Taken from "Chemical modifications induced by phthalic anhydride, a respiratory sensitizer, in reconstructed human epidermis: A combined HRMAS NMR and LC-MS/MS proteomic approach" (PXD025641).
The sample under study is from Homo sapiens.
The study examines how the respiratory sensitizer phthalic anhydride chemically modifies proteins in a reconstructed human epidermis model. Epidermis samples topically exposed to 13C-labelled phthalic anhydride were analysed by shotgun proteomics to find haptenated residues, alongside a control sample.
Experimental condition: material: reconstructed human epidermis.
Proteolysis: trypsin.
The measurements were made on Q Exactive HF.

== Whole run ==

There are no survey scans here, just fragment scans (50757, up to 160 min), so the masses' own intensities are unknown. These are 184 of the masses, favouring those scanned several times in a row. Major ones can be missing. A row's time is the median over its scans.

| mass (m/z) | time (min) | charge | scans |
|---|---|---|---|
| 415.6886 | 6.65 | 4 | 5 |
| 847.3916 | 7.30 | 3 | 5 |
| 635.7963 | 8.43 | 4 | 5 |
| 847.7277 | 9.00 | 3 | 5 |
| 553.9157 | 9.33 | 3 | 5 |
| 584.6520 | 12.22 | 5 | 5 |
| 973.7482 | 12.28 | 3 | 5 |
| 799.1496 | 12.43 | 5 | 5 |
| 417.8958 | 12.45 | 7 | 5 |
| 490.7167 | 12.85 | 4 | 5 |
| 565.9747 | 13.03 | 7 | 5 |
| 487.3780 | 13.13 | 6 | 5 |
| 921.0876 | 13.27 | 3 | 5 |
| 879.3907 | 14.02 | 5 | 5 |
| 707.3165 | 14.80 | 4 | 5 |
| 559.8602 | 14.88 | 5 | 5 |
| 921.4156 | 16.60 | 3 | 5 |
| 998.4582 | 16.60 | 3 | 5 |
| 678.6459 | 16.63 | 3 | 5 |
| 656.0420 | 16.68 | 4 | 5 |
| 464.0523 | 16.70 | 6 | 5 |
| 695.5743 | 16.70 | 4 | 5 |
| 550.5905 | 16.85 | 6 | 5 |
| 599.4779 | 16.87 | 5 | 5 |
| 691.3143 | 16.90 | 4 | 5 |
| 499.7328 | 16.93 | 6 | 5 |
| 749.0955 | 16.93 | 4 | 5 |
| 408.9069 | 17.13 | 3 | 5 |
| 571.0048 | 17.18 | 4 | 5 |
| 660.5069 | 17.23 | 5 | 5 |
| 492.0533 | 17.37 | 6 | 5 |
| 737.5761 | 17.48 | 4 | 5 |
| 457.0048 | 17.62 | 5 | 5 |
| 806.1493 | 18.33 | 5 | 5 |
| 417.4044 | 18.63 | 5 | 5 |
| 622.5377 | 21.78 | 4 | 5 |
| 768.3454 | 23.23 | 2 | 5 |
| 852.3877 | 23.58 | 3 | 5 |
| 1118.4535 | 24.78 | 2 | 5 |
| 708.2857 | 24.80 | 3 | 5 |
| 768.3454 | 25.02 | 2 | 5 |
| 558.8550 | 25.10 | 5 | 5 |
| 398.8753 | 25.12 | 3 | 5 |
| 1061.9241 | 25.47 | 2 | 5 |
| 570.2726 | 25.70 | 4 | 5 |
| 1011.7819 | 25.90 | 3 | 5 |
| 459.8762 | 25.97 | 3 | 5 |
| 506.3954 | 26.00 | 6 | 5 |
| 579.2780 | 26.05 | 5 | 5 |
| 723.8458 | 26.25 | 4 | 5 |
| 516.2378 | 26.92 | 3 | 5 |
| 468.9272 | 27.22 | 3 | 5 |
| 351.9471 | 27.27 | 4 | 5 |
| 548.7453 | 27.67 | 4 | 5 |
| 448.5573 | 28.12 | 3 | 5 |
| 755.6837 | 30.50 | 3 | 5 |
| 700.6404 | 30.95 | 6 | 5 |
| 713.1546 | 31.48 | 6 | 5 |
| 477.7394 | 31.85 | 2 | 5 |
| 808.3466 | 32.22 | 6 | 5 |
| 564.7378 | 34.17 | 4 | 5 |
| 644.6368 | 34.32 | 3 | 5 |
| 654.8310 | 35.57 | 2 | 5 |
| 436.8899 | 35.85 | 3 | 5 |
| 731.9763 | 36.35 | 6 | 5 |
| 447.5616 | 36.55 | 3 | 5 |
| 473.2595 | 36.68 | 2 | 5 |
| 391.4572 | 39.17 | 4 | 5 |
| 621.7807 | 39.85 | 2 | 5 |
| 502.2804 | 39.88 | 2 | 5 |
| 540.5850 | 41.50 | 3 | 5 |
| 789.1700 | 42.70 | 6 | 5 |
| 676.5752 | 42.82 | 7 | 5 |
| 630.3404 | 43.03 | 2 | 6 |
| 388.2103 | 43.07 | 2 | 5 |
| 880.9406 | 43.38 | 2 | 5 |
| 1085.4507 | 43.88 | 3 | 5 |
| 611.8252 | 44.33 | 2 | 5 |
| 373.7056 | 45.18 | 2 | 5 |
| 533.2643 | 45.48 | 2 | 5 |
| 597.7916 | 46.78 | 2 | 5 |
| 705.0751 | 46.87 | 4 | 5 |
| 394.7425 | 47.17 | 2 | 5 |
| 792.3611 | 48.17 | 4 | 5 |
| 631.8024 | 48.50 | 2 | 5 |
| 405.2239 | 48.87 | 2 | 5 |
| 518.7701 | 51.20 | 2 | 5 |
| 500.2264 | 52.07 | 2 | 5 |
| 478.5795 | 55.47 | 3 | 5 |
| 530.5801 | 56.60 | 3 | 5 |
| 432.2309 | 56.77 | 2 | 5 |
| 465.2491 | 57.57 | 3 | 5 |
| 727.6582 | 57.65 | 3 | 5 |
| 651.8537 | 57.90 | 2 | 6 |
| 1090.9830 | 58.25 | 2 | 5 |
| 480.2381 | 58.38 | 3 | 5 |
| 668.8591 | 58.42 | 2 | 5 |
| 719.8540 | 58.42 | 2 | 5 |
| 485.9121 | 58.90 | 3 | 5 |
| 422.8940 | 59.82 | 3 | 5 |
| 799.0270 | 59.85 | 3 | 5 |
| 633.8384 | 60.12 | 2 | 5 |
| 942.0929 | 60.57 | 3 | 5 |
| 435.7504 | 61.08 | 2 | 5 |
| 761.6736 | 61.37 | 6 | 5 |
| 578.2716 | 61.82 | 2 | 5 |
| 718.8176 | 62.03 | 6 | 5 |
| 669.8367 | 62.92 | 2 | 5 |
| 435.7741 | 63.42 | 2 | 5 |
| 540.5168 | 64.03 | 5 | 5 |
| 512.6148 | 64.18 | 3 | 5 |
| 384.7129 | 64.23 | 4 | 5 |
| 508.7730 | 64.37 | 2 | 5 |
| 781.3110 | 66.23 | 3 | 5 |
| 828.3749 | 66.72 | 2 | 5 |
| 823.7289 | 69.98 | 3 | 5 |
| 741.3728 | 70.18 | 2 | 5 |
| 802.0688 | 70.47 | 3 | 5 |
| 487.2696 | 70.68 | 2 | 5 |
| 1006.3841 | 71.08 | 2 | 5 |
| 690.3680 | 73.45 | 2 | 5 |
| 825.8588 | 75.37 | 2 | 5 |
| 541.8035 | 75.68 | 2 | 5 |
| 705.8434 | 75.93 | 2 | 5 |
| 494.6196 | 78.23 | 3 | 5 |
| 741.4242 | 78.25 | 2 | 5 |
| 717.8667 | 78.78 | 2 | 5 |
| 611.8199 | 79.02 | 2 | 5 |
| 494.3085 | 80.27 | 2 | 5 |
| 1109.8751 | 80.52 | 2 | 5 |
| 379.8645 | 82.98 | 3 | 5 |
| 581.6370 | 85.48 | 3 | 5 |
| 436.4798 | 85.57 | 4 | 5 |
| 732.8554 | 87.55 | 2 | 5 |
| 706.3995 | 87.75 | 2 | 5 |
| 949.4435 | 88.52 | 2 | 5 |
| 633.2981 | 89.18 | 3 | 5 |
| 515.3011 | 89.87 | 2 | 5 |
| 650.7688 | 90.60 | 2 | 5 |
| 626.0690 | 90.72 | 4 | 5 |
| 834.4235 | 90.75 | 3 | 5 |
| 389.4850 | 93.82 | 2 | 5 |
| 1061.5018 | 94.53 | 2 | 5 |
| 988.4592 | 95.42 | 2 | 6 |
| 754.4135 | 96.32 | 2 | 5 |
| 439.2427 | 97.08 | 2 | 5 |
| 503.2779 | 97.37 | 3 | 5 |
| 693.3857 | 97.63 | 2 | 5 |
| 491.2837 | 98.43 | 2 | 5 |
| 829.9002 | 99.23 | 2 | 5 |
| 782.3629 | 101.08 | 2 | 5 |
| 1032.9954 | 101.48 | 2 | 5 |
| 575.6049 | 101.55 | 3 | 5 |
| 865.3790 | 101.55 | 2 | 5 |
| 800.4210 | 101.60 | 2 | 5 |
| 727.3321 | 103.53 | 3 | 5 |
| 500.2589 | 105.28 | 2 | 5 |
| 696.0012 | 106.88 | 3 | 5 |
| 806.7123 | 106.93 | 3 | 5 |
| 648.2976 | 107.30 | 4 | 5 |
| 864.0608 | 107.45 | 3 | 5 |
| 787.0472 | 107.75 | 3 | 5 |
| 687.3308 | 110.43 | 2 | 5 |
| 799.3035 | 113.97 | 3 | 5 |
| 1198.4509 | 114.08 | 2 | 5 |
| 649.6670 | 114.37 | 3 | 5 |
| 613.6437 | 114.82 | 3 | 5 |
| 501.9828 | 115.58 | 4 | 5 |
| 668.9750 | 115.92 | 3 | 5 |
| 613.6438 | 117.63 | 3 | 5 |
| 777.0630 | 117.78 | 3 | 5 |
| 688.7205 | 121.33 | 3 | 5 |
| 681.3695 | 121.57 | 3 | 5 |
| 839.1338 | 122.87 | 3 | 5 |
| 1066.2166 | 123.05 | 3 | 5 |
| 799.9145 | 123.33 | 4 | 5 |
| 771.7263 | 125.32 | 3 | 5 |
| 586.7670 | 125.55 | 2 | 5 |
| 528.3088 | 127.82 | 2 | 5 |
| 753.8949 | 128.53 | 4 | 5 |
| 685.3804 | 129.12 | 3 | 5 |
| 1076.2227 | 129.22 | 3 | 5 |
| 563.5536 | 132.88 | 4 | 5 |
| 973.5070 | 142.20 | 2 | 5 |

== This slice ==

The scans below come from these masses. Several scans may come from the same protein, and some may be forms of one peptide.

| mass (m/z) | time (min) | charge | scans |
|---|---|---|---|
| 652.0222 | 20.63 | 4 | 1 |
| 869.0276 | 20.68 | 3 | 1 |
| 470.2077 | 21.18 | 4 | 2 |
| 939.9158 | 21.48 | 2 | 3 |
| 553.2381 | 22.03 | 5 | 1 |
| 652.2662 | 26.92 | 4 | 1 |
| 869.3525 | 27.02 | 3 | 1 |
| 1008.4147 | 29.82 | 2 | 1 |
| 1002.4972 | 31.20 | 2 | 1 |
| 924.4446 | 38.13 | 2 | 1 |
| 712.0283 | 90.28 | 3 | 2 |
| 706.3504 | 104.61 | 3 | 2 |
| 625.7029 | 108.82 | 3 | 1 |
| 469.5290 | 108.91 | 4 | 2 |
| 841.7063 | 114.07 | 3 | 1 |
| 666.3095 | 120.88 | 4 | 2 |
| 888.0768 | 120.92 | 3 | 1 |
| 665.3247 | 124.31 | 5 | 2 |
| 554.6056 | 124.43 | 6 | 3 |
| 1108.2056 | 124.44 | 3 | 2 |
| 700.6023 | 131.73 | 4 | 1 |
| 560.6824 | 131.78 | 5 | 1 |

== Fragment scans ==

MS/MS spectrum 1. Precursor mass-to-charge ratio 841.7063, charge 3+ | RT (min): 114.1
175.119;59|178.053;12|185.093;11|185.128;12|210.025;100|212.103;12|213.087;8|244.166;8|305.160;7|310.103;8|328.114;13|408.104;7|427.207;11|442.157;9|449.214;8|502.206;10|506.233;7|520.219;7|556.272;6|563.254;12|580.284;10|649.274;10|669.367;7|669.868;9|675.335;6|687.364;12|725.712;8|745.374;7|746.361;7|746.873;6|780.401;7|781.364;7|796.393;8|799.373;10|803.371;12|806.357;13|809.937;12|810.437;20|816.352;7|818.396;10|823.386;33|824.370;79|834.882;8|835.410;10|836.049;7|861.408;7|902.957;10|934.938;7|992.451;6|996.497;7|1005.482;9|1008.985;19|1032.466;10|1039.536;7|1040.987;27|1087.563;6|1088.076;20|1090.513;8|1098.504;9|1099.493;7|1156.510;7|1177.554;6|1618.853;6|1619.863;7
Explained peaks: 175.119 [y1], 427.207 [y3], 834.882 [y13++], 934.938 [y15++], 992.451 [y16++], 1040.987 [y17++], 1098.504 [y18++], 212.103 [b2], 442.157 [b4], 1008.985 [y17-CH4SO++], 1032.466 [y17-NH3++], 310.103 [b3-NH3]
Peptide: NPDDPDTVDVIM[Oxidation]HMLDRDHDR isolated at M+1
Match probability: 45%
Next best: NPDDPDTVDVIMHM[Oxidation]LDRDHDR isolated at M+1 [35%]; NPDDPDTVDVIMH[Oxidation]MLDRDHDR isolated at M+1 [5%]

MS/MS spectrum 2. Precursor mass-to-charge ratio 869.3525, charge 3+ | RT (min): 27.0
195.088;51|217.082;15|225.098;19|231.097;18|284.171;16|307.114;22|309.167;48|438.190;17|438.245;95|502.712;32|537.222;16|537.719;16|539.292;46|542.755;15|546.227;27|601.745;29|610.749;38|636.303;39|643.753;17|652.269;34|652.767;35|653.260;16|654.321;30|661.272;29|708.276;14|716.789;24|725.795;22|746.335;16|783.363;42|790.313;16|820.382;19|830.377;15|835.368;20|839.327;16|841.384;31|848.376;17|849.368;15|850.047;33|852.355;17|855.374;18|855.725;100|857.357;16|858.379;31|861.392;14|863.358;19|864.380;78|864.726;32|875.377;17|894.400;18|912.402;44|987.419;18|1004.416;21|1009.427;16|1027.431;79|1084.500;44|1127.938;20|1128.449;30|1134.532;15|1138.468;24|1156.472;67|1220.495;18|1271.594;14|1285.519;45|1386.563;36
Explained peaks: 284.171 [y2], 438.245 [y4], 539.292 [y5], 654.321 [y6], 783.363 [y7], 912.402 [y8], 1027.431 [y9], 1156.472 [y10], 1285.519 [y11], 1386.563 [y12], 1127.938 [y19++], 195.088 [b2], 746.335 [b6], 875.377 [b7], 438.190 [b7++], 1004.416 [b8], 502.712 [b8++], 546.227 [b9++], 1220.495 [b10], 610.749 [b10++], 661.272 [b11++], 725.795 [b12++], 790.313 [b13++], 636.303 [y6-H2O], 894.400 [y8-H2O], 1009.427 [y9-H2O], 1138.468 [y10-H2O], 857.357 [b7-H2O], 537.222 [b9-H2O++], 537.719 [b9-NH3++], 601.745 [b10-H2O++], 652.269 [b11-H2O++], 716.789 [b12-H2O++], 863.358 [precursor-H2O+++], 217.082 [int(ES)], 231.097 [int(ET)], 652.767 [b11-H2O++ isotope], 1128.449 [y19++ isotope]
Peptide: GHR[Deamidated]HQEEESETEEDEEDTPGHK
Match probability: 85%
Next best: GHRHQ[Deamidated]EEESETEEDEEDTPGHK [5%]

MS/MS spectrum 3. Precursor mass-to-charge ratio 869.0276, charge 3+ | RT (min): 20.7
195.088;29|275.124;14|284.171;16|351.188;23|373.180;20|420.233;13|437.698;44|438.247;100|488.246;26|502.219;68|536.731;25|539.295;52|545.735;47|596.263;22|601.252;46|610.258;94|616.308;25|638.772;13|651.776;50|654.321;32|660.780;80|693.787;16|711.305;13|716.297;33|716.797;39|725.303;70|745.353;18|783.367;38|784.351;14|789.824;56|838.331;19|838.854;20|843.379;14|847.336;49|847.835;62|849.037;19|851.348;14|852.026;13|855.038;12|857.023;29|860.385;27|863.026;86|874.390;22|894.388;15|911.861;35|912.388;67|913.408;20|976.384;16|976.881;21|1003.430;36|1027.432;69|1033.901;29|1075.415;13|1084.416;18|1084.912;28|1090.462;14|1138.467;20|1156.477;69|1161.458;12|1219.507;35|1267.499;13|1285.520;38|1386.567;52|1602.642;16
Against scan 2, this peptide measures about 0.97 Da lighter. Recurring here: scan 2's y4, y5, y6, y7, y9, y10, y11 and y12. Moved by the same mass, divided by the ion's charge: that scan's b6 to 745.353, b7 to 874.390, b7++ to 437.698, b8 to 1003.430, b8++ to 502.219.
Explained peaks: 284.171 [y2], 438.247 [y4], 539.295 [y5], 654.321 [y6], 783.367 [y7], 1027.432 [y9], 1156.477 [y10], 1285.520 [y11], 1386.567 [y12], 693.787 [y12++], 1602.642 [y14], 195.088 [b2], 351.188 [b3], 488.246 [b4], 616.308 [b5], 745.353 [b6], 373.180 [b6++], 874.390 [b7], 437.698 [b7++], 1003.430 [b8], 502.219 [b8++], 1090.462 [b9], 545.735 [b9++], 1219.507 [b10], 610.258 [b10++], 660.780 [b11++], 725.303 [b12++], 789.824 [b13++], 847.336 [b14++], 911.861 [b15++], 976.384 [b16++], 1033.901 [b17++], 1084.416 [b18++], 1161.458 [b20++], 420.233 [y4-H2O], 894.388 [y8-H2O], 1138.467 [y10-H2O], 1267.499 [y11-H2O], 536.731 [b9-H2O++], 601.252 [b10-H2O++], 651.776 [b11-H2O++], 716.297 [b12-H2O++], 716.797 [b12-NH3++], 838.331 [b14-H2O++], 1075.415 [b18-H2O++], 863.026 [precursor-H2O+++], 847.835 [b14++ isotope], 976.881 [b16++ isotope], 1084.912 [b18++ isotope]
Peptide: GHRHQEEESETEEDEEDTPGHK
Match probability: 99%
Next best: none close

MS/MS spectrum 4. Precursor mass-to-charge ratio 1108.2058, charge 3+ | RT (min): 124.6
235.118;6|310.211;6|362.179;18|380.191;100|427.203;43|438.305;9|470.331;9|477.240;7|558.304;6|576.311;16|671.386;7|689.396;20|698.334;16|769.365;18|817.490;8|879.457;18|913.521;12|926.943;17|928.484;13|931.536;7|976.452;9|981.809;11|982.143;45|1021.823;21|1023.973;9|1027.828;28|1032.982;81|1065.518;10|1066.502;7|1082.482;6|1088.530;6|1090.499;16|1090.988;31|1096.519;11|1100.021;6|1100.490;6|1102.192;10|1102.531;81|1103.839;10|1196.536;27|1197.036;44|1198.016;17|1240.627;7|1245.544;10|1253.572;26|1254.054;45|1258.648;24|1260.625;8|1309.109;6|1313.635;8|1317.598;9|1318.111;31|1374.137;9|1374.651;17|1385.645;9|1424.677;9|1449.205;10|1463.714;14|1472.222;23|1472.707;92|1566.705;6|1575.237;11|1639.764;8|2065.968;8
Explained peaks: 427.203 [y3], 698.334 [y5], 769.365 [y12++], 926.943 [y15++], 1032.982 [y17++], 1090.499 [y18++], 1196.536 [y20++], 1253.572 [y21++], 1317.598 [y22++], 1374.137 [y23++], 1472.222 [y25++], 981.809 [y25+++], 380.191 [b3], 477.240 [b4], 576.311 [b5], 689.396 [b6], 817.490 [b7], 931.536 [b8], 1258.648 [b11], 1023.973 [y17-H2O++], 1309.109 [y22-NH3++], 1463.714 [y25-NH3++], 362.179 [b3-H2O], 558.304 [b5-H2O], 671.386 [b6-H2O], 913.521 [b8-H2O], 1240.627 [b11-H2O], 1102.192 [precursor-H2O+++], 1102.531 [precursor-NH3+++], 235.118 [int(HP)], 310.211 [int(PVL)], 438.305 [int(PVLK)], 1197.036 [y20++ isotope]
Peptide: ELHPVLKNPDDPDTVDVIMHMLDRDHDR
Match probability: 90%
Next best: none close

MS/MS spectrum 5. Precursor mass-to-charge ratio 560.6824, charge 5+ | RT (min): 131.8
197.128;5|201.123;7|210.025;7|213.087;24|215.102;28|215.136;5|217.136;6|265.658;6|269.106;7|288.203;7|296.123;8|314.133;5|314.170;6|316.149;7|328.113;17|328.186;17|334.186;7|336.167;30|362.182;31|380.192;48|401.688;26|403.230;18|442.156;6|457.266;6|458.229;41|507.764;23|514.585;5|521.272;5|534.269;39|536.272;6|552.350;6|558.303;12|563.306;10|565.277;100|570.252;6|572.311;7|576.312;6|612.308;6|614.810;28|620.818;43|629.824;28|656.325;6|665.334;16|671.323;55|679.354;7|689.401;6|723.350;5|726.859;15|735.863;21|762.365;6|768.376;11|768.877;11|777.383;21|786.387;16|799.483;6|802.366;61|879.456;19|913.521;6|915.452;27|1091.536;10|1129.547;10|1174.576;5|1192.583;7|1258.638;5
Compared with scan 4, the neutral mass is about 523.22 Da lighter. Recurring here: scan 4's b3, b5, b6 and b11. Shifted by that mass, divided by the ion's charge: that scan's y12++ to 507.764 (y8++ here), y15++ to 665.334 (y11++ here).
Explained peaks: 403.230 [y3], 534.269 [y4], 671.323 [y5], 336.167 [y5++], 802.366 [y6], 401.688 [y6++], 915.452 [y7], 458.229 [y7++], 507.764 [y8++], 1129.547 [y9], 565.277 [y9++], 614.810 [y10++], 665.334 [y11++], 514.585 [y13+++], 380.192 [b3], 576.312 [b5], 689.401 [b6], 572.311 [b10++], 1258.638 [b11], 629.824 [b11++], 735.863 [b13++], 786.387 [b14++], 656.325 [y11-H2O++], 762.365 [y13-H2O++], 362.182 [b3-H2O], 558.303 [b5-H2O], 799.483 [b7-H2O], 913.521 [b8-H2O], 457.266 [b8-H2O++], 563.306 [b10-H2O++], 620.818 [b11-H2O++], 726.859 [b13-H2O++], 777.383 [b14-H2O++], 215.136 [a2], 197.128 [int(PV)], 201.123 [int(TV)], 213.087 [int(PD)], 215.102 [int(VD)], 269.106 [int(MH)], 296.123 [int(PDT-H2O)], 314.133 [int(PDT)], 314.170 [int(VDV)], 316.149 [int(DTV)], 328.113 [int(PDD)], 328.186 [int(DVI)], 334.186 [int(HPV)], 442.156 [int(NPDD)], 552.350 [int(PVLKN)]
Peptide: ELHPVLKNPDDPDTVDVIMHMLDR
Match probability: 99%
Next best: none close

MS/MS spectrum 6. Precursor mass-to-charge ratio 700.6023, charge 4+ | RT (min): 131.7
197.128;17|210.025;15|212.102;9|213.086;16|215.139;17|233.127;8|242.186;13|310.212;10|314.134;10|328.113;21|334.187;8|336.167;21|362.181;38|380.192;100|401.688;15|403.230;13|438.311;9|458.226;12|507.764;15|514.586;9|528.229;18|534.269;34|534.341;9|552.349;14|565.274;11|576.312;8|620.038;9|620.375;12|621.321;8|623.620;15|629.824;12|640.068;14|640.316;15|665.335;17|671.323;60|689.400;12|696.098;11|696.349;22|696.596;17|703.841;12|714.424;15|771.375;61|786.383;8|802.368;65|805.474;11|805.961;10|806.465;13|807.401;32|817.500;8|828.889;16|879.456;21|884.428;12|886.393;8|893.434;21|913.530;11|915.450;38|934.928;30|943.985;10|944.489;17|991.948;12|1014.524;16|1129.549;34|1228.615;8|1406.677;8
The same neutral mass as scan 5, at another charge and at about the same time. The peaks in common include scan 5's y6++, y7, y7++, y8++, y9, y9++, y11++ and y13+++.
Explained peaks: 403.230 [y3], 534.269 [y4], 671.323 [y5], 336.167 [y5++], 802.368 [y6], 401.688 [y6++], 915.450 [y7], 458.226 [y7++], 1014.524 [y8], 507.764 [y8++], 1129.549 [y9], 565.274 [y9++], 1228.615 [y10], 665.335 [y11++], 771.375 [y13++], 514.586 [y13+++], 828.889 [y14++], 886.393 [y15++], 934.928 [y16++], 623.620 [y16+++], 991.948 [y17++], 807.401 [y21+++], 640.068 [y22++++], 380.192 [b3], 576.312 [b5], 689.400 [b6], 629.824 [b11++], 786.383 [b14++], 893.434 [b16++], 362.181 [b3-H2O], 913.530 [b8-H2O], 884.428 [b16-H2O++], 215.139 [a2], 696.098 [precursor-H2O++++], 696.349 [precursor-NH3++++], 197.128 [int(PV)], 212.102 [int(NP)], 213.086 [int(PD)], 242.186 [int(LK)], 310.212 [int(PVL)], 314.134 [int(PDT)], 328.113 [int(PDD)], 334.187 [int(HPV)], 528.229 [int(PDTVD)], 552.349 [int(PVLKN)], 640.316 [y22++++ isotope], 696.596 [precursor-NH3++++ isotope]
Peptide: ELHPVLKNPDDPDTVDVIMHMLDR
Match probability: 99%
Next best: none close

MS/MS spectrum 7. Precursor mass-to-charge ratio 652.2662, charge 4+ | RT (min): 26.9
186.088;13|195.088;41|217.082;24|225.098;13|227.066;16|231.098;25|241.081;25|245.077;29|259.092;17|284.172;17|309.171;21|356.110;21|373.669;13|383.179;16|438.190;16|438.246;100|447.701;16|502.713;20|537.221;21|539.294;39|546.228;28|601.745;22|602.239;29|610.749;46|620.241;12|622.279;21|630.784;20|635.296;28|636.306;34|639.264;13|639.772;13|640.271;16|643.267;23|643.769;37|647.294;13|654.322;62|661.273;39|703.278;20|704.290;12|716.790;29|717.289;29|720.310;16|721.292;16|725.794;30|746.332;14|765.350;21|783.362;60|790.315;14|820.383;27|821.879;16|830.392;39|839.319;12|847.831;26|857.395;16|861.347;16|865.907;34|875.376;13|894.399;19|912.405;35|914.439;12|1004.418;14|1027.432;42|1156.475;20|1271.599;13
The same neutral mass as scan 2, in a different charge state and at about the same time. A modification may sit on another residue here, which would move the fragments between the two sites. The peaks in common include that scan's y2, y4, y5, y6, y7, y8, y9 and y10.
Explained peaks: 284.172 [y2], 438.246 [y4], 539.294 [y5], 654.322 [y6], 783.362 [y7], 912.405 [y8], 1027.432 [y9], 1156.475 [y10], 643.267 [y11++], 195.088 [b2], 746.332 [b6], 373.669 [b6++], 875.376 [b7], 438.190 [b7++], 1004.418 [b8], 502.713 [b8++], 546.228 [b9++], 610.749 [b10++], 661.273 [b11++], 725.794 [b12++], 790.315 [b13++], 847.831 [b14++], 636.306 [y6-H2O], 765.350 [y7-H2O], 383.179 [y7-H2O++], 894.399 [y8-H2O], 447.701 [y8-H2O++], 537.221 [b9-H2O++], 601.745 [b10-H2O++], 602.239 [b10-NH3++], 716.790 [b12-H2O++], 717.289 [b12-NH3++], 839.319 [b14-NH3++], 217.082 [int(ES)], 227.066 [int(ED-H2O)], 231.098 [int(ET)], 241.081 [int(Q[Deamidated]E-H2O)], 245.077 [int(ED)], 259.092 [int(Q[Deamidated]E)]
Peptide: GHRHQ[Deamidated]EEESETEEDEEDTPGHK
Match probability: 55%
Next best: GHR[Deamidated]HQEEESETEEDEEDTPGHK [25%]; anything else [20%]

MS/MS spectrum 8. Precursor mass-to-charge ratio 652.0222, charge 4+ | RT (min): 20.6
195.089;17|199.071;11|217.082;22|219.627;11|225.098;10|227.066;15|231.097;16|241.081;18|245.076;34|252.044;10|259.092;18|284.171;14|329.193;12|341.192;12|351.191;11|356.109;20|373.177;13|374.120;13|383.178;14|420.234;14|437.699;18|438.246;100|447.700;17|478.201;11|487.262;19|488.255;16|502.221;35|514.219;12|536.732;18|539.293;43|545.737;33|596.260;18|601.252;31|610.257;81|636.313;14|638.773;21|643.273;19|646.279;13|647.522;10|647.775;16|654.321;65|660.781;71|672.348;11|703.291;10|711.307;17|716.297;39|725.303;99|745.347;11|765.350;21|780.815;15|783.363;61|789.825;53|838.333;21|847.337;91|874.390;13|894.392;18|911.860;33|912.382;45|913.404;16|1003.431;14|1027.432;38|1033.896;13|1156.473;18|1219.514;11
Same neutral mass as scan 3, at another charge and at about the same time. The peaks in common include that scan's b17++, y2, y4, y5, y6, y7, y9 and y10.
Explained peaks: 284.171 [y2], 341.192 [y3], 438.246 [y4], 219.627 [y4++], 539.293 [y5], 654.321 [y6], 783.363 [y7], 1027.432 [y9], 514.219 [y9++], 1156.473 [y10], 195.089 [b2], 351.191 [b3], 745.347 [b6], 373.177 [b6++], 874.390 [b7], 437.699 [b7++], 1003.431 [b8], 502.221 [b8++], 545.737 [b9++], 1219.514 [b10], 610.257 [b10++], 660.781 [b11++], 725.303 [b12++], 789.825 [b13++], 847.337 [b14++], 911.860 [b15++], 1033.896 [b17++], 420.234 [y4-H2O], 636.313 [y6-H2O], 765.350 [y7-H2O], 383.178 [y7-H2O++], 894.392 [y8-H2O], 447.700 [y8-H2O++], 536.732 [b9-H2O++], 601.252 [b10-H2O++], 716.297 [b12-H2O++], 780.815 [b13-H2O++], 838.333 [b14-H2O++], 647.522 [precursor-H2O++++], 199.071 [int(ES-H2O)], 217.082 [int(ES)], 227.066 [int(ED-H2O)], 231.097 [int(ET)], 241.081 [int(EE-H2O)], 245.076 [int(ED)], 259.092 [int(EE)], 356.109 [int(EED-H2O)], 374.120 [int(EED)], 647.775 [precursor-H2O++++ isotope]
Peptide: GHRHQEEESETEEDEEDTPGHK
Match probability: 99%
Next best: none close

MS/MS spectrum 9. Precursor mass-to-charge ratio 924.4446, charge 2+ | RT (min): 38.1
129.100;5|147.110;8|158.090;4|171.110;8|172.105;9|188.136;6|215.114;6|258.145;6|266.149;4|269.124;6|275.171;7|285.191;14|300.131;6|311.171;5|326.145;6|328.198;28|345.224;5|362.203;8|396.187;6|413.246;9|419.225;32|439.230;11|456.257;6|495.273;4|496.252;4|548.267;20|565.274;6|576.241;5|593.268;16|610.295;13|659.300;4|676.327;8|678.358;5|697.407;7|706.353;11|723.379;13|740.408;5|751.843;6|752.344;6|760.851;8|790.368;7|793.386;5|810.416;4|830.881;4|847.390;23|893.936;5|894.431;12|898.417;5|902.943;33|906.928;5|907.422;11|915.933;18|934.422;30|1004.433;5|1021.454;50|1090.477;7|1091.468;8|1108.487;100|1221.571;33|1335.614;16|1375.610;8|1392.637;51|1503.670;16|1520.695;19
Explained peaks: 275.171 [y2], 362.203 [y3], 419.225 [y4], 548.267 [y5], 676.327 [y6], 790.368 [y7], 847.390 [y8], 934.422 [y9], 1021.454 [y10], 1108.487 [y11], 1221.571 [y12], 1335.614 [y13], 1392.637 [y14], 1520.695 [y15], 760.851 [y15++], 328.198 [b3], 456.257 [b4], 740.408 [b7], 258.145 [y2-NH3], 659.300 [y6-NH3], 1004.433 [y10-NH3], 1090.477 [y11-H2O], 1091.468 [y11-NH3], 1375.610 [y14-NH3], 1503.670 [y15-NH3], 751.843 [y15-H2O++], 752.344 [y15-NH3++], 830.881 [y16-NH3++], 311.171 [b3-NH3], 439.230 [b4-NH3], 496.252 [b5-NH3], 610.295 [b6-NH3], 723.379 [b7-NH3], 810.416 [b8-NH3], 915.933 [precursor-NH3++], 215.114 [int(GR[Deamidated])], 300.131 [int(QGN)]
Peptide: LGR[Deamidated]QGNLSSSGNQEGSQK
Match probability: 90%
Next best: none close

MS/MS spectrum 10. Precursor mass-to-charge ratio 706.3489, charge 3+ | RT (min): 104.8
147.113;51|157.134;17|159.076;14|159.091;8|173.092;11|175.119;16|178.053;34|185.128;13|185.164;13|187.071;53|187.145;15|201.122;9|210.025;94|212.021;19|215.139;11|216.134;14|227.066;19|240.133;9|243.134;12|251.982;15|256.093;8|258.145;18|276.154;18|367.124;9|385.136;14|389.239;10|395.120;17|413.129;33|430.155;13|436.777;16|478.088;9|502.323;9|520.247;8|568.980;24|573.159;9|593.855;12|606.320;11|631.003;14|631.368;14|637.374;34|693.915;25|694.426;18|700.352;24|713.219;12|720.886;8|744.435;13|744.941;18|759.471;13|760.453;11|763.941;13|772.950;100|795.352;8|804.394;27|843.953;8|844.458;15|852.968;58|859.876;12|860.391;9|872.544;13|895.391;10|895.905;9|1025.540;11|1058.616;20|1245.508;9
Explained peaks: 147.113 [y1], 276.154 [y2], 389.239 [y3], 502.323 [y4], 631.368 [y5], 759.471 [y6], 872.544 [y7], 436.777 [y7++], 1058.616 [y9], 593.855 [y10++], 637.374 [y11++], 693.915 [y12++], 744.435 [y13++], 772.950 [y14++], 852.968 [y15++], 631.003 [y17+++], 227.066 [b2], 413.129 [b4], 573.159 [b5], 1245.508 [b12], 258.145 [y2-H2O], 763.941 [y14-H2O++], 843.953 [y15-H2O++], 844.458 [y15-NH3++], 395.120 [b4-H2O], 713.219 [b7-H2O], 256.093 [a3], 385.136 [a4], 700.352 [precursor-H2O+++], 159.076 [int(GT)], 187.071 [int(GE)], 187.145 [int(TL-CO)], 201.122 [int(LS)], 215.139 [int(TL)], 216.134 [int(SK)], 243.134 [int(EL)], 744.941 [y13++ isotope]
Peptide: [Gln->pyro-Glu]-QDGEC[Carbamidomethyl]GTLSKGELKELLEK
Match probability: 90%
Next best: none close

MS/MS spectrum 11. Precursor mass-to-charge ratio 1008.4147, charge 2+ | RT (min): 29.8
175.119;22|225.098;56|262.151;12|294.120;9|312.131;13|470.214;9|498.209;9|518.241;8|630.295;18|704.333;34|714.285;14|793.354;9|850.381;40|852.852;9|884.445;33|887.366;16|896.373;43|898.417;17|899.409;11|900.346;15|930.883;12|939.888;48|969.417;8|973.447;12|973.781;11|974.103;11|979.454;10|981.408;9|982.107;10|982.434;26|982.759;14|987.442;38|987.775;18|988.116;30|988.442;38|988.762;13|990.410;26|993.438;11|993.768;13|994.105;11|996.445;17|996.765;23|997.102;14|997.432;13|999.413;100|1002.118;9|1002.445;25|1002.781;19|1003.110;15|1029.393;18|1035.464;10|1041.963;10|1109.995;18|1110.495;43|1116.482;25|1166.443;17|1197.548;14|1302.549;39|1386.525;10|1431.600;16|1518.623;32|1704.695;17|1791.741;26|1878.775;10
Explained peaks: 175.119 [y1], 262.151 [y2], 630.295 [y6], 793.354 [y7], 850.381 [y8], 987.442 [y9], 1116.482 [y10], 1302.549 [y12], 1431.600 [y13], 1518.623 [y14], 1704.695 [y15], 852.852 [y15++], 1791.741 [y16], 896.373 [y16++], 1878.775 [y17], 939.888 [y17++], 225.098 [b2], 312.131 [b3], 498.209 [b4], 714.285 [b6], 900.346 [b8], 1029.393 [b9], 1166.443 [b10], 1386.525 [b12], 887.366 [y16-H2O++], 930.883 [y17-H2O++], 294.120 [b3-H2O], 470.214 [a4], 999.413 [precursor-H2O++], 988.442 [y9 isotope]
Peptide: HSSWSEGEEHGYSSGHSR
Match probability: 99%
Next best: none close

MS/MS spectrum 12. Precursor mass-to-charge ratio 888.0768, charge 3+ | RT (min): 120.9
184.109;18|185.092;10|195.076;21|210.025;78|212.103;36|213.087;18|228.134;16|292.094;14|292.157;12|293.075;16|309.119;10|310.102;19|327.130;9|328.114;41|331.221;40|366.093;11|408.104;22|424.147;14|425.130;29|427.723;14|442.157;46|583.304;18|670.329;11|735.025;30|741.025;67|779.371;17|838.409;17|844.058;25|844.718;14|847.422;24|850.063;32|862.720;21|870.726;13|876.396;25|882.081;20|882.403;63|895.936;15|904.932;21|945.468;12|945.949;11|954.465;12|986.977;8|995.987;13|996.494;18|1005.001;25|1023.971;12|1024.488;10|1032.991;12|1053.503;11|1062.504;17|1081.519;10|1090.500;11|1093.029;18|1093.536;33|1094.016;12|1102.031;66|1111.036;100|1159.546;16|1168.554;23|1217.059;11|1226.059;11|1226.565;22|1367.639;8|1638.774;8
Explained peaks: 331.221 [y2], 583.304 [y4], 292.157 [y4++], 427.723 [y6++], 847.422 [y13++], 904.932 [y14++], 954.465 [y15++], 1005.001 [y16++], 1062.504 [y17++], 1111.036 [y18++], 1168.554 [y19++], 779.371 [y19+++], 1226.059 [y20++], 850.063 [y21+++], 212.103 [b2], 327.130 [b3], 442.157 [b4], 838.409 [y13-H2O++], 895.936 [y14-H2O++], 945.468 [y15-H2O++], 945.949 [y15-NH3++], 995.987 [y16-H2O++], 996.494 [y16-NH3++], 1053.503 [y17-H2O++], 1102.031 [y18-H2O++], 1159.546 [y19-H2O++], 1217.059 [y20-H2O++], 195.076 [b2-NH3], 309.119 [b3-H2O], 310.102 [b3-NH3], 424.147 [b4-H2O], 425.130 [b4-NH3], 184.109 [a2], 882.081 [precursor-H2O+++], 882.403 [precursor-NH3+++], 185.092 [int(PD-CO)], 213.087 [int(PD)], 328.114 [int(PDD)], 1226.565 [y20++ isotope]
Peptide: NPDDPDTVDVIMHMLDRDHDRR
Match probability: 99%
Next best: none close

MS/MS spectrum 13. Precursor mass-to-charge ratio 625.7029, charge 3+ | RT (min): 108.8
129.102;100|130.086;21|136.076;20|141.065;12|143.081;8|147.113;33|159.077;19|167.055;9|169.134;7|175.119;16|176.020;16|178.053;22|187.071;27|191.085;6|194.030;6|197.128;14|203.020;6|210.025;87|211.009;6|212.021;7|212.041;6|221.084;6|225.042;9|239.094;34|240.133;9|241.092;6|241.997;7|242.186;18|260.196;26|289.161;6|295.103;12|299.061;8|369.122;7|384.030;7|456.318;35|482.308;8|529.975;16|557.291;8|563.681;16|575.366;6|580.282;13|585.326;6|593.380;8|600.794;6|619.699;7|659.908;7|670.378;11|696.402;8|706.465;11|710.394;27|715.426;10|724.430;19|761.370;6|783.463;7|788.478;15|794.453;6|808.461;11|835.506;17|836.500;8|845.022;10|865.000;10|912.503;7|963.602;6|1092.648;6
Explained peaks: 147.113 [y1], 260.196 [y2], 456.318 [y4], 593.380 [y5], 706.465 [y6], 835.506 [y7], 963.602 [y8], 482.308 [y8++], 1092.648 [y9], 659.908 [y11++], 724.430 [y12++], 788.478 [y13++], 845.022 [y14++], 563.681 [y14+++], 187.071 [b2], 557.291 [b5], 670.378 [b6], 783.463 [b7], 912.503 [b8], 585.326 [b10++], 710.394 [b12++], 808.461 [b14++], 865.000 [b15++], 129.102 [y1-H2O], 130.086 [y1-NH3], 242.186 [y2-H2O], 715.426 [y12-H2O++], 836.500 [y14-NH3++], 159.077 [a2], 619.699 [precursor-H2O+++], 169.134 [int(PV-CO)], 197.128 [int(PV)]
Peptide: GELKELLEKELHPVLK
Match probability: 99%
Next best: none close

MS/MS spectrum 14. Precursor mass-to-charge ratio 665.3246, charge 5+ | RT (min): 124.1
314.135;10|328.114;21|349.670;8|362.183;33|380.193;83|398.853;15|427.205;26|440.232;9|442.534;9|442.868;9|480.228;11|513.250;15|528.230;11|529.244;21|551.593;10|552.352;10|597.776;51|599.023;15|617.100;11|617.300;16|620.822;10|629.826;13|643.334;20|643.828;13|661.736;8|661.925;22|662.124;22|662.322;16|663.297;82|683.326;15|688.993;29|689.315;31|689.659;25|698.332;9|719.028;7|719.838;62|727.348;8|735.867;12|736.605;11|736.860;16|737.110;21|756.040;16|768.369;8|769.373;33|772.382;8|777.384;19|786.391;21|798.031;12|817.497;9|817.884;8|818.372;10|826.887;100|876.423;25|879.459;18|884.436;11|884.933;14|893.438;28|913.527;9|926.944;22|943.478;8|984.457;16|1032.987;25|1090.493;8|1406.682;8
Same neutral mass as scan 4, at another charge and at about the same time. The peaks in common include that scan's b3, b7, y3, y5, y12++, y15++, y17++ and y18++.
Explained peaks: 427.205 [y3], 698.332 [y5], 349.670 [y5++], 529.244 [y8++], 597.776 [y9++], 398.853 [y9+++], 663.297 [y10++], 442.534 [y10+++], 719.838 [y11++], 480.228 [y11+++], 769.373 [y12++], 513.250 [y12+++], 826.887 [y13++], 551.593 [y13+++], 876.423 [y14++], 926.944 [y15++], 984.457 [y16++], 1032.987 [y17++], 688.993 [y17+++], 1090.493 [y18++], 798.031 [y20+++], 380.193 [b3], 817.497 [b7], 629.826 [b11++], 735.867 [b13++], 786.391 [b14++], 893.438 [b16++], 756.040 [b20+++], 817.884 [y13-H2O++], 818.372 [y13-NH3++], 362.183 [b3-H2O], 913.527 [b8-H2O], 620.822 [b11-H2O++], 777.384 [b14-H2O++], 884.436 [b16-H2O++], 884.933 [b16-NH3++], 661.925 [precursor-NH3^5], 314.135 [int(PDT)], 328.114 [int(PDD)], 528.230 [int(PDTVD)], 552.352 [int(PVLKN)], 442.868 [y10+++ isotope], 662.124 [precursor-NH3^5 isotope], 662.322 [precursor-NH3^5 2nd isotope]
Peptide: ELHPVLKNPDDPDTVDVIMHMLDRDHDR
Match probability: 99%
Next best: none close

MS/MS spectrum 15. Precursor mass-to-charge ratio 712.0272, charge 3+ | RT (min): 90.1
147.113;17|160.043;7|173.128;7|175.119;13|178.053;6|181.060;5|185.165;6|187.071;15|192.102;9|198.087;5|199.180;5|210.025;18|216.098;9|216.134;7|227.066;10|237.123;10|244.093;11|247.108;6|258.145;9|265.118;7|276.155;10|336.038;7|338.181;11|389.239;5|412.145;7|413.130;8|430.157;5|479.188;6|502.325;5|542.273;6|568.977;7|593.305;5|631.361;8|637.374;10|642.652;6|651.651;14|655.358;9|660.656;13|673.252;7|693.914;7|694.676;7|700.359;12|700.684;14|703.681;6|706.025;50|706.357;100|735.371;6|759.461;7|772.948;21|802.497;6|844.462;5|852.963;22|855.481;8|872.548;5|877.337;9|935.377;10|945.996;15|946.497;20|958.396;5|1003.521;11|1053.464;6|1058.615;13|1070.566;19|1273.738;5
Against scan 10, the neutral mass is about 17.03 Da heavier. Shared peaks include scan 10's y5, y6, y7, y9, y11++, y12++, y14++ and y15++. Moved by the same mass: scan 10's b4 to 430.157.
Explained peaks: 147.113 [y1], 276.155 [y2], 389.239 [y3], 502.325 [y4], 631.361 [y5], 759.461 [y6], 872.548 [y7], 1058.615 [y9], 1273.738 [y11], 637.374 [y11++], 693.914 [y12++], 772.948 [y14++], 852.963 [y15++], 945.996 [y17++], 244.093 [b2], 430.157 [b4], 258.145 [y2-H2O], 227.066 [b2-NH3], 412.145 [b4-H2O], 413.130 [b4-NH3], 216.098 [a2], 706.025 [precursor-H2O+++], 706.357 [precursor-NH3+++], 187.071 [int(GE)], 216.134 [int(SK)], 946.497 [y17++ isotope]
Peptide: QDGEC[Carbamidomethyl]GTLSKGELKELLEK
Match probability: 99%
Next best: none close

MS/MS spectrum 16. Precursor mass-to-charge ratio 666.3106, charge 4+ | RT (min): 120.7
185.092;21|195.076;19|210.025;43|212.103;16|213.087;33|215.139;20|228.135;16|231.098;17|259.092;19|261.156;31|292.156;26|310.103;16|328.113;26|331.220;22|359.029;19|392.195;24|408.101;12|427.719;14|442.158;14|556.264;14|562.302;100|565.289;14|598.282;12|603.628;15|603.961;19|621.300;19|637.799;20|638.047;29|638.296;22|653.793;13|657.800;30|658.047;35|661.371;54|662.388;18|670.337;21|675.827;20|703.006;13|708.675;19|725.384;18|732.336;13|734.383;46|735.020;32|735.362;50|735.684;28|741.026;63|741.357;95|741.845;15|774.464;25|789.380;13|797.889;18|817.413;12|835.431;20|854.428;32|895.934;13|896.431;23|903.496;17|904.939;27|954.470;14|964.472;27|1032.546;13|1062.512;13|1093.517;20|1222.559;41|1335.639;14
Same neutral mass as scan 12, in a different charge state and at about the same time. The peaks in common include scan 12's b2, b4, y2, y4++, y6++, y14++, y15++ and y17++.
Explained peaks: 331.220 [y2], 292.156 [y4++], 854.428 [y6], 427.719 [y6++], 675.827 [y10++], 797.889 [y12++], 565.289 [y13+++], 904.939 [y14++], 603.628 [y14+++], 954.470 [y15++], 670.337 [y16+++], 1062.512 [y17++], 708.675 [y17+++], 741.026 [y18+++], 637.799 [y21++++], 212.103 [b2], 442.158 [b4], 732.336 [y11-H2O++], 789.380 [y12-NH3++], 895.934 [y14-H2O++], 896.431 [y14-NH3++], 195.076 [b2-NH3], 310.103 [b3-NH3], 328.113 [int(PDD)], 603.961 [y14+++ isotope], 638.047 [y21++++ isotope], 638.296 [y21++++ 2nd isotope], 741.357 [y18+++ isotope]
Peptide: NPDDPDTVDVIMHMLDRDHDRR
Match probability: 99%
Next best: none close
Likely interfering peptide: FRSETITEEELVGLMNK/3 at m/z 666.01, with 261.156 [y2], 392.195 [y3], 562.302 [y5], 621.300 [b5], 661.371 [y6], 734.383 [b6], 835.431 [b7], 903.496 [y8], 964.472 [b8], 1032.546 [y9], 1093.517 [b9], 1222.559 [b10], 1335.639 [b11]

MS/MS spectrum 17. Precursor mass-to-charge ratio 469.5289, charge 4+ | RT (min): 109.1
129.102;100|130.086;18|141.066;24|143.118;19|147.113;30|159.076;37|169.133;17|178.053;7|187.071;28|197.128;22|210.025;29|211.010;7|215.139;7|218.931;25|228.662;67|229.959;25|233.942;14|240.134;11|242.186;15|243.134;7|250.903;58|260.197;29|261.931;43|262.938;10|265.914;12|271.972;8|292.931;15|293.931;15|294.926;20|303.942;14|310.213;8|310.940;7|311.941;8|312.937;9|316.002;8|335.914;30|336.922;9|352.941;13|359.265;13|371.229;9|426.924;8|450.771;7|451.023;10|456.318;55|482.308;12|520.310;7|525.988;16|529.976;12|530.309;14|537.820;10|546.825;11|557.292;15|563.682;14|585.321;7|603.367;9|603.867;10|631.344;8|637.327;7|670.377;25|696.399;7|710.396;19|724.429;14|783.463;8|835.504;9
The same neutral mass as scan 13, at another charge and at about the same time. Shared peaks include that scan's b12++, y1, y2, y4, y7, y8++, y12++ and y14+++.
Explained peaks: 147.113 [y1], 260.197 [y2], 359.265 [y3], 456.318 [y4], 228.662 [y4++], 835.504 [y7], 482.308 [y8++], 546.825 [y9++], 603.367 [y10++], 724.429 [y12++], 525.988 [y13+++], 563.682 [y14+++], 187.071 [b2], 557.292 [b5], 670.377 [b6], 783.463 [b7], 585.321 [b10++], 710.396 [b12++], 129.102 [y1-H2O], 130.086 [y1-NH3], 242.186 [y2-H2O], 537.820 [y9-H2O++], 159.076 [a2], 310.213 [int(PVL)], 371.229 [int(ELK)], 603.867 [y10++ isotope]
Peptide: GELKELLEKELHPVLK
Match probability: 99%
Next best: none close

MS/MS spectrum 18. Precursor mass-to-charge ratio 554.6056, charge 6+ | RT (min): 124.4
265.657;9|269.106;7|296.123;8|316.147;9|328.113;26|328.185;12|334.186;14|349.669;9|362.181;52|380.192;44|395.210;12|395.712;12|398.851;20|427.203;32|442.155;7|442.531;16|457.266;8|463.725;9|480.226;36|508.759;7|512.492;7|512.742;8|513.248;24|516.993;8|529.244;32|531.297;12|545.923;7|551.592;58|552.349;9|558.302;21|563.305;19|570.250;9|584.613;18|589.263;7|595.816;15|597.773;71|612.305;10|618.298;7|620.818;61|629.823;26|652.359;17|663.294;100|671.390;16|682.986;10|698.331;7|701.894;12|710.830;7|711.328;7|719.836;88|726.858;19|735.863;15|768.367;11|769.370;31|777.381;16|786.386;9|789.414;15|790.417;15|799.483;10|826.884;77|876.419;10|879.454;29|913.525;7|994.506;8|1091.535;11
The same neutral mass as scan 14, at another charge and at about the same time. Recurring here: scan 14's y10+++, y11++, y11+++, y12++, y12+++, y13++, y13+++ and y14++.
Explained peaks: 427.203 [y3], 698.331 [y5], 349.669 [y5++], 463.725 [y7++], 529.244 [y8++], 597.773 [y9++], 398.851 [y9+++], 663.294 [y10++], 442.531 [y10+++], 719.836 [y11++], 480.226 [y11+++], 769.370 [y12++], 513.248 [y12+++], 826.884 [y13++], 551.592 [y13+++], 876.419 [y14++], 584.613 [y14+++], 618.298 [y15+++], 380.192 [b3], 629.823 [b11++], 735.863 [b13++], 786.386 [b14++], 589.263 [y9-NH3++], 710.830 [y11-H2O++], 711.328 [y11-NH3++], 362.181 [b3-H2O], 558.302 [b5-H2O], 671.390 [b6-H2O], 799.483 [b7-H2O], 913.525 [b8-H2O], 457.266 [b8-H2O++], 563.305 [b10-H2O++], 620.818 [b11-H2O++], 726.858 [b13-H2O++], 777.381 [b14-H2O++], 269.106 [int(MH)], 316.147 [int(DTV)], 328.113 [int(PDD)], 328.185 [int(DVI)], 334.186 [int(HPV)], 442.155 [int(NPDD)], 552.349 [int(PVLKN)]
Peptide: ELHPVLKNPDDPDTVDVIMHMLDRDHDR
Match probability: 90%
Next best: none close

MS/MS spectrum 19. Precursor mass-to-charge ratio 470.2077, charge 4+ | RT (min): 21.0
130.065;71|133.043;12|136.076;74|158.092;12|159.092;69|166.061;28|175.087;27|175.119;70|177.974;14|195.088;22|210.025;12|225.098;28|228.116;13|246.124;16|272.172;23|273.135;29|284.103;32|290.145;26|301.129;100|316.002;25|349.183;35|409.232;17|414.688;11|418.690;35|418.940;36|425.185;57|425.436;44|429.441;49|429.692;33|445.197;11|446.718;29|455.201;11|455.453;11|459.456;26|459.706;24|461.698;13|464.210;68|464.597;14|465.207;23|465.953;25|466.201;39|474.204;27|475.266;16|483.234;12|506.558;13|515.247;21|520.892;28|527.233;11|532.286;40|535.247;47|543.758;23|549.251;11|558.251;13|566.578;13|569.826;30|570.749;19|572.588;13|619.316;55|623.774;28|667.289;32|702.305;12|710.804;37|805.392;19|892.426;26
Explained peaks: 175.119 [y1], 290.145 [y2], 475.266 [y4], 159.092 [y4+++], 532.286 [y5], 619.316 [y6], 805.392 [y7], 892.426 [y8], 446.718 [y8++], 515.247 [y9++], 543.758 [y10++], 623.774 [y11++], 667.289 [y12++], 445.197 [y12+++], 710.804 [y13++], 474.204 [y13+++], 301.129 [b2], 158.092 [y1-NH3], 535.247 [y10-NH3++], 527.233 [b4-NH3], 273.135 [a2], 195.088 [int(GH)], 225.098 [int(HS)], 133.043 [imm C(cam)], 136.076 [imm Y]
Peptide: YHRSSC[Carbamidomethyl]GHSWSGGKDR isolated at M+1
Match probability: 90%
Next best: none close

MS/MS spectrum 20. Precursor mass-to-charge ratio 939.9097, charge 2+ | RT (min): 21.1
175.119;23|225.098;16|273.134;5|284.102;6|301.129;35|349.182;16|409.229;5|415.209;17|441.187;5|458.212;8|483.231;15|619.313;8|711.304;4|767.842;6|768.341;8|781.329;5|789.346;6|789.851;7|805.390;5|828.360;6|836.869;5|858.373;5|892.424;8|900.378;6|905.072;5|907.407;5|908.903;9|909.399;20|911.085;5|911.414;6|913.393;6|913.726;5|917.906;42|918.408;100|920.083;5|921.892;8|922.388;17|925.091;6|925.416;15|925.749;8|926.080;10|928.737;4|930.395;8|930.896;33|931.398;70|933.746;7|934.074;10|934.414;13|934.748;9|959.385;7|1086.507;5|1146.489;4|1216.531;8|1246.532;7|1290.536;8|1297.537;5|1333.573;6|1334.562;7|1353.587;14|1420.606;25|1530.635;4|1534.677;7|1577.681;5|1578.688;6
Explained peaks: 175.119 [y1], 619.313 [y6], 805.390 [y7], 892.424 [y8], 1086.507 [y10], 1246.532 [y11], 1333.573 [y12], 1420.606 [y13], 301.129 [b2], 273.134 [a2], 930.395 [precursor-NH3++], 930.896 [precursor-NH3++ isotope], 931.398 [precursor-NH3++ 2nd isotope]
Peptide: YHRSSC[Carbamidomethyl]GHSWSGGKDR isolated at M+2
Match probability: 90%
Next best: none close

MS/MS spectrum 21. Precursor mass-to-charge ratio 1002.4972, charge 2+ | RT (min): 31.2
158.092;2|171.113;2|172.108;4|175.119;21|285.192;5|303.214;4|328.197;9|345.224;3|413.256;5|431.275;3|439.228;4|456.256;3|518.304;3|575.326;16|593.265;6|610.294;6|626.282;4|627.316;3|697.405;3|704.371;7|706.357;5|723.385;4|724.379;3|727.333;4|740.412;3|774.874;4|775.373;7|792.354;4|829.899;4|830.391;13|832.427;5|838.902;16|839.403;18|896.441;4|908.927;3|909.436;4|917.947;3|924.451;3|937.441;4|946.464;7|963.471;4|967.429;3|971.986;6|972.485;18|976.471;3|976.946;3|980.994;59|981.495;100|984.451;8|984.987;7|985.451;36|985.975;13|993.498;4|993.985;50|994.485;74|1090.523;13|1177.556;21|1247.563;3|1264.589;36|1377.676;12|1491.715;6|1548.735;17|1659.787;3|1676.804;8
Relative to scan 9, this peptide measures about 156.11 Da heavier. Recurring here: scan 9's b3, b4 and b7. Moved by the same mass: that scan's y2 to 431.275 (y3 here), y3 to 518.304 (y4 here), y4 to 575.326 (y5 here), y5 to 704.371 (y6 here), y6 to 832.427 (y7 here).
Explained peaks: 175.119 [y1], 303.214 [y2], 431.275 [y3], 518.304 [y4], 575.326 [y5], 704.371 [y6], 832.427 [y7], 946.464 [y8], 1090.523 [y10], 1177.556 [y11], 1264.589 [y12], 1377.676 [y13], 1491.715 [y14], 1548.735 [y15], 774.874 [y15++], 1676.804 [y16], 838.902 [y16++], 171.113 [b2], 328.197 [b3], 456.256 [b4], 627.316 [b6], 740.412 [b7], 158.092 [y1-NH3], 1247.563 [y12-NH3], 829.899 [y16-H2O++], 830.391 [y16-NH3++], 908.927 [y17-NH3++], 937.441 [y18-NH3++], 439.228 [b4-NH3], 610.294 [b6-NH3], 723.385 [b7-NH3], 993.498 [precursor-H2O++], 993.985 [precursor-NH3++], 775.373 [y15++ isotope], 839.403 [y16++ isotope], 909.436 [y17-NH3++ isotope], 994.485 [precursor-NH3++ isotope]
Peptide: LGR[Deamidated]QGNLSSSGNQEGSQKR
Match probability: 90%
Next best: none close

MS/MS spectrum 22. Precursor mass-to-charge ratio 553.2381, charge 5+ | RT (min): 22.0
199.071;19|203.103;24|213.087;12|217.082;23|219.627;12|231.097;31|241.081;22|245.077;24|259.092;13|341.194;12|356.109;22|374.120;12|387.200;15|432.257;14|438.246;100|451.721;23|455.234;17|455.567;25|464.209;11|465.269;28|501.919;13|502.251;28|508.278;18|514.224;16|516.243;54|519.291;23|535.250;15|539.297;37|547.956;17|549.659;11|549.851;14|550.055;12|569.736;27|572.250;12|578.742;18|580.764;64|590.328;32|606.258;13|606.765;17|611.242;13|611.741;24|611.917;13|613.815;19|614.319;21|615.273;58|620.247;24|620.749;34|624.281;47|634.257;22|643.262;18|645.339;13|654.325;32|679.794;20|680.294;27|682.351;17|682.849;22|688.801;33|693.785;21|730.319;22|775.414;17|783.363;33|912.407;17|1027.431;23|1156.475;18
Relative to scan 2, this peptide measures about 156.12 Da heavier. The peaks in common include scan 2's y4, y5, y6, y7, y8, y9 and y10. Moved by the same mass, divided by the ion's charge: scan 2's b7++ to 516.243 (b8++ here), b8++ to 580.764 (b9++ here), b9++ to 624.281 (b10++ here), b10++ to 688.801 (b11++ here).
Explained peaks: 341.194 [y3], 438.246 [y4], 219.627 [y4++], 539.297 [y5], 654.325 [y6], 783.363 [y7], 912.407 [y8], 1027.431 [y9], 514.224 [y9++], 1156.475 [y10], 578.742 [y10++], 643.262 [y11++], 693.785 [y12++], 508.278 [b4], 645.339 [b5], 387.200 [b6++], 451.721 [b7++], 516.243 [b8++], 580.764 [b9++], 624.281 [b10++], 688.801 [b11++], 569.736 [y10-H2O++], 634.257 [y11-H2O++], 572.250 [b9-NH3++], 615.273 [b10-H2O++], 679.794 [b11-H2O++], 680.294 [b11-NH3++], 730.319 [b12-H2O++], 199.071 [int(ES-H2O)], 203.103 [int(ET-CO)], 213.087 [int(ET-H2O)], 217.082 [int(ES)], 231.097 [int(ET)], 241.081 [int(EE-H2O)], 245.077 [int(ED)], 259.092 [int(EE)], 356.109 [int(EED-H2O)], 374.120 [int(EED)]
Peptide: RGHR[Deamidated]HQEEESETEEDEEDTPGHK
Match probability: 80%
Next best: anything else [20%]

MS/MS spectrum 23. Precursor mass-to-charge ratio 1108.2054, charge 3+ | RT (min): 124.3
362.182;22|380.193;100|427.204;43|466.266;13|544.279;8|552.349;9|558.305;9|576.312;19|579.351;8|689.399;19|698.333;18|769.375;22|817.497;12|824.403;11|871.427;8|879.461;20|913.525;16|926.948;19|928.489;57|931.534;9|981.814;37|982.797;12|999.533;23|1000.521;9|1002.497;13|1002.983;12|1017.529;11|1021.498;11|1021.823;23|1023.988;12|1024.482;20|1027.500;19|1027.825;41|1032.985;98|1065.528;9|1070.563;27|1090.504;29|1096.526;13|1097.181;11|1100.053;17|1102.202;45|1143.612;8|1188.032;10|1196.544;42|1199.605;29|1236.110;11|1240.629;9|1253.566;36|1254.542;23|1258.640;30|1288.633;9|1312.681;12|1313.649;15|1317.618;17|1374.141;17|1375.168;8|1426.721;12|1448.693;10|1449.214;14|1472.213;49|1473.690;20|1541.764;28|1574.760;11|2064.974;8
Same precursor as scan 4 and at about the same time. Recurring here: scan 4's y17++, y18++, y20++, y21++, y22++, y23++, y25++ and y25+++.
Explained peaks: 427.204 [y3], 698.333 [y5], 769.375 [y12++], 926.948 [y15++], 2064.974 [y17], 1032.985 [y17++], 1090.504 [y18++], 1196.544 [y20++], 1253.566 [y21++], 1317.618 [y22++], 1374.141 [y23++], 1472.213 [y25++], 981.814 [y25+++], 1027.500 [y26+++], 380.193 [b3], 576.312 [b5], 689.399 [b6], 817.497 [b7], 931.534 [b8], 466.266 [b8++], 1143.612 [b10], 1258.640 [b11], 1448.693 [b25++], 1574.760 [b27++], 1023.988 [y17-H2O++], 1024.482 [y17-NH3++], 1188.032 [y20-NH3++], 362.182 [b3-H2O], 558.305 [b5-H2O], 913.525 [b8-H2O], 1240.629 [b11-H2O], 1102.202 [precursor-H2O+++], 552.349 [int(PVLKN)], 1027.825 [y26+++ isotope]
Peptide: ELHPVLKNPDDPDTVDVIMHMLDRDHDR
Match probability: 90%
Next best: none close

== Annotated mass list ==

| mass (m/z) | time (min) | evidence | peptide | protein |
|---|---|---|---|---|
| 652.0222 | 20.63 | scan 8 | GHRHQEEESETEEDEEDTPGHK | FLG2 |
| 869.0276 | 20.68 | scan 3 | GHRHQEEESETEEDEEDTPGHK | FLG2 |
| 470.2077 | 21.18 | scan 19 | YHRSSC[Carbamidomethyl]GHSWSGGKDR isolated at M+1 | FLG2 |
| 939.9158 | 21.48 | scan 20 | YHRSSC[Carbamidomethyl]GHSWSGGKDR isolated at M+2 | FLG2 |
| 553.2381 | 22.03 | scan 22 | RGHR[Deamidated]HQEEESETEEDEEDTPGHK (uncertain) | FLG2, if the peptide is right |
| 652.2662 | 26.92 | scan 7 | GHRHQ[Deamidated]EEESETEEDEEDTPGHK (uncertain) | FLG2, if the peptide is right |
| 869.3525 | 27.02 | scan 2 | GHR[Deamidated]HQEEESETEEDEEDTPGHK (site uncertain) | FLG2 |
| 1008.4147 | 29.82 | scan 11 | HSSWSEGEEHGYSSGHSR | FLG2 |
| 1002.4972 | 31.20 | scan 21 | LGR[Deamidated]QGNLSSSGNQEGSQKR | FLG2 |
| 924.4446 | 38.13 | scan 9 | LGR[Deamidated]QGNLSSSGNQEGSQK | FLG2 |
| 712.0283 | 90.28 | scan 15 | QDGEC[Carbamidomethyl]GTLSKGELKELLEK | FLG2 |
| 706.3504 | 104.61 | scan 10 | [Gln->pyro-Glu]-QDGEC[Carbamidomethyl]GTLSKGELKELLEK | FLG2 |
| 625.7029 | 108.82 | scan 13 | GELKELLEKELHPVLK | FLG2 |
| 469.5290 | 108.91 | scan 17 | GELKELLEKELHPVLK | FLG2 |
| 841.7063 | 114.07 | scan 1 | NPDDPDTVDVIM[Oxidation]HMLDRDHDR isolated at M+1 (site uncertain) | FLG2 |
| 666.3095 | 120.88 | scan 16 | NPDDPDTVDVIMHMLDRDHDRR | FLG2 |
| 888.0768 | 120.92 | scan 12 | NPDDPDTVDVIMHMLDRDHDRR | FLG2 |
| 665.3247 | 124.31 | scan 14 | ELHPVLKNPDDPDTVDVIMHMLDRDHDR | FLG2 |
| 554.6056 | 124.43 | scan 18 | ELHPVLKNPDDPDTVDVIMHMLDRDHDR | FLG2 |
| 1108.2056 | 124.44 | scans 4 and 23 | ELHPVLKNPDDPDTVDVIMHMLDRDHDR | FLG2 |
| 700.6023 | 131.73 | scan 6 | ELHPVLKNPDDPDTVDVIMHMLDR | FLG2 |
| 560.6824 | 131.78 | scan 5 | ELHPVLKNPDDPDTVDVIMHMLDR | FLG2 |

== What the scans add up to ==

- Scans 1, 2, 3, 4, 5, 6, 8, 9, 10, 11, 12, 13, 14, 15, 16, 17, 18, 19, 20, 21 and 23: 11 peptides of Filaggrin-2 (FLG2, Q5D862). These scans cover residues 21-68, 105-126, 131-148 and 162-196 of its 2391 residues. Scans 7 and 22 may belong here too.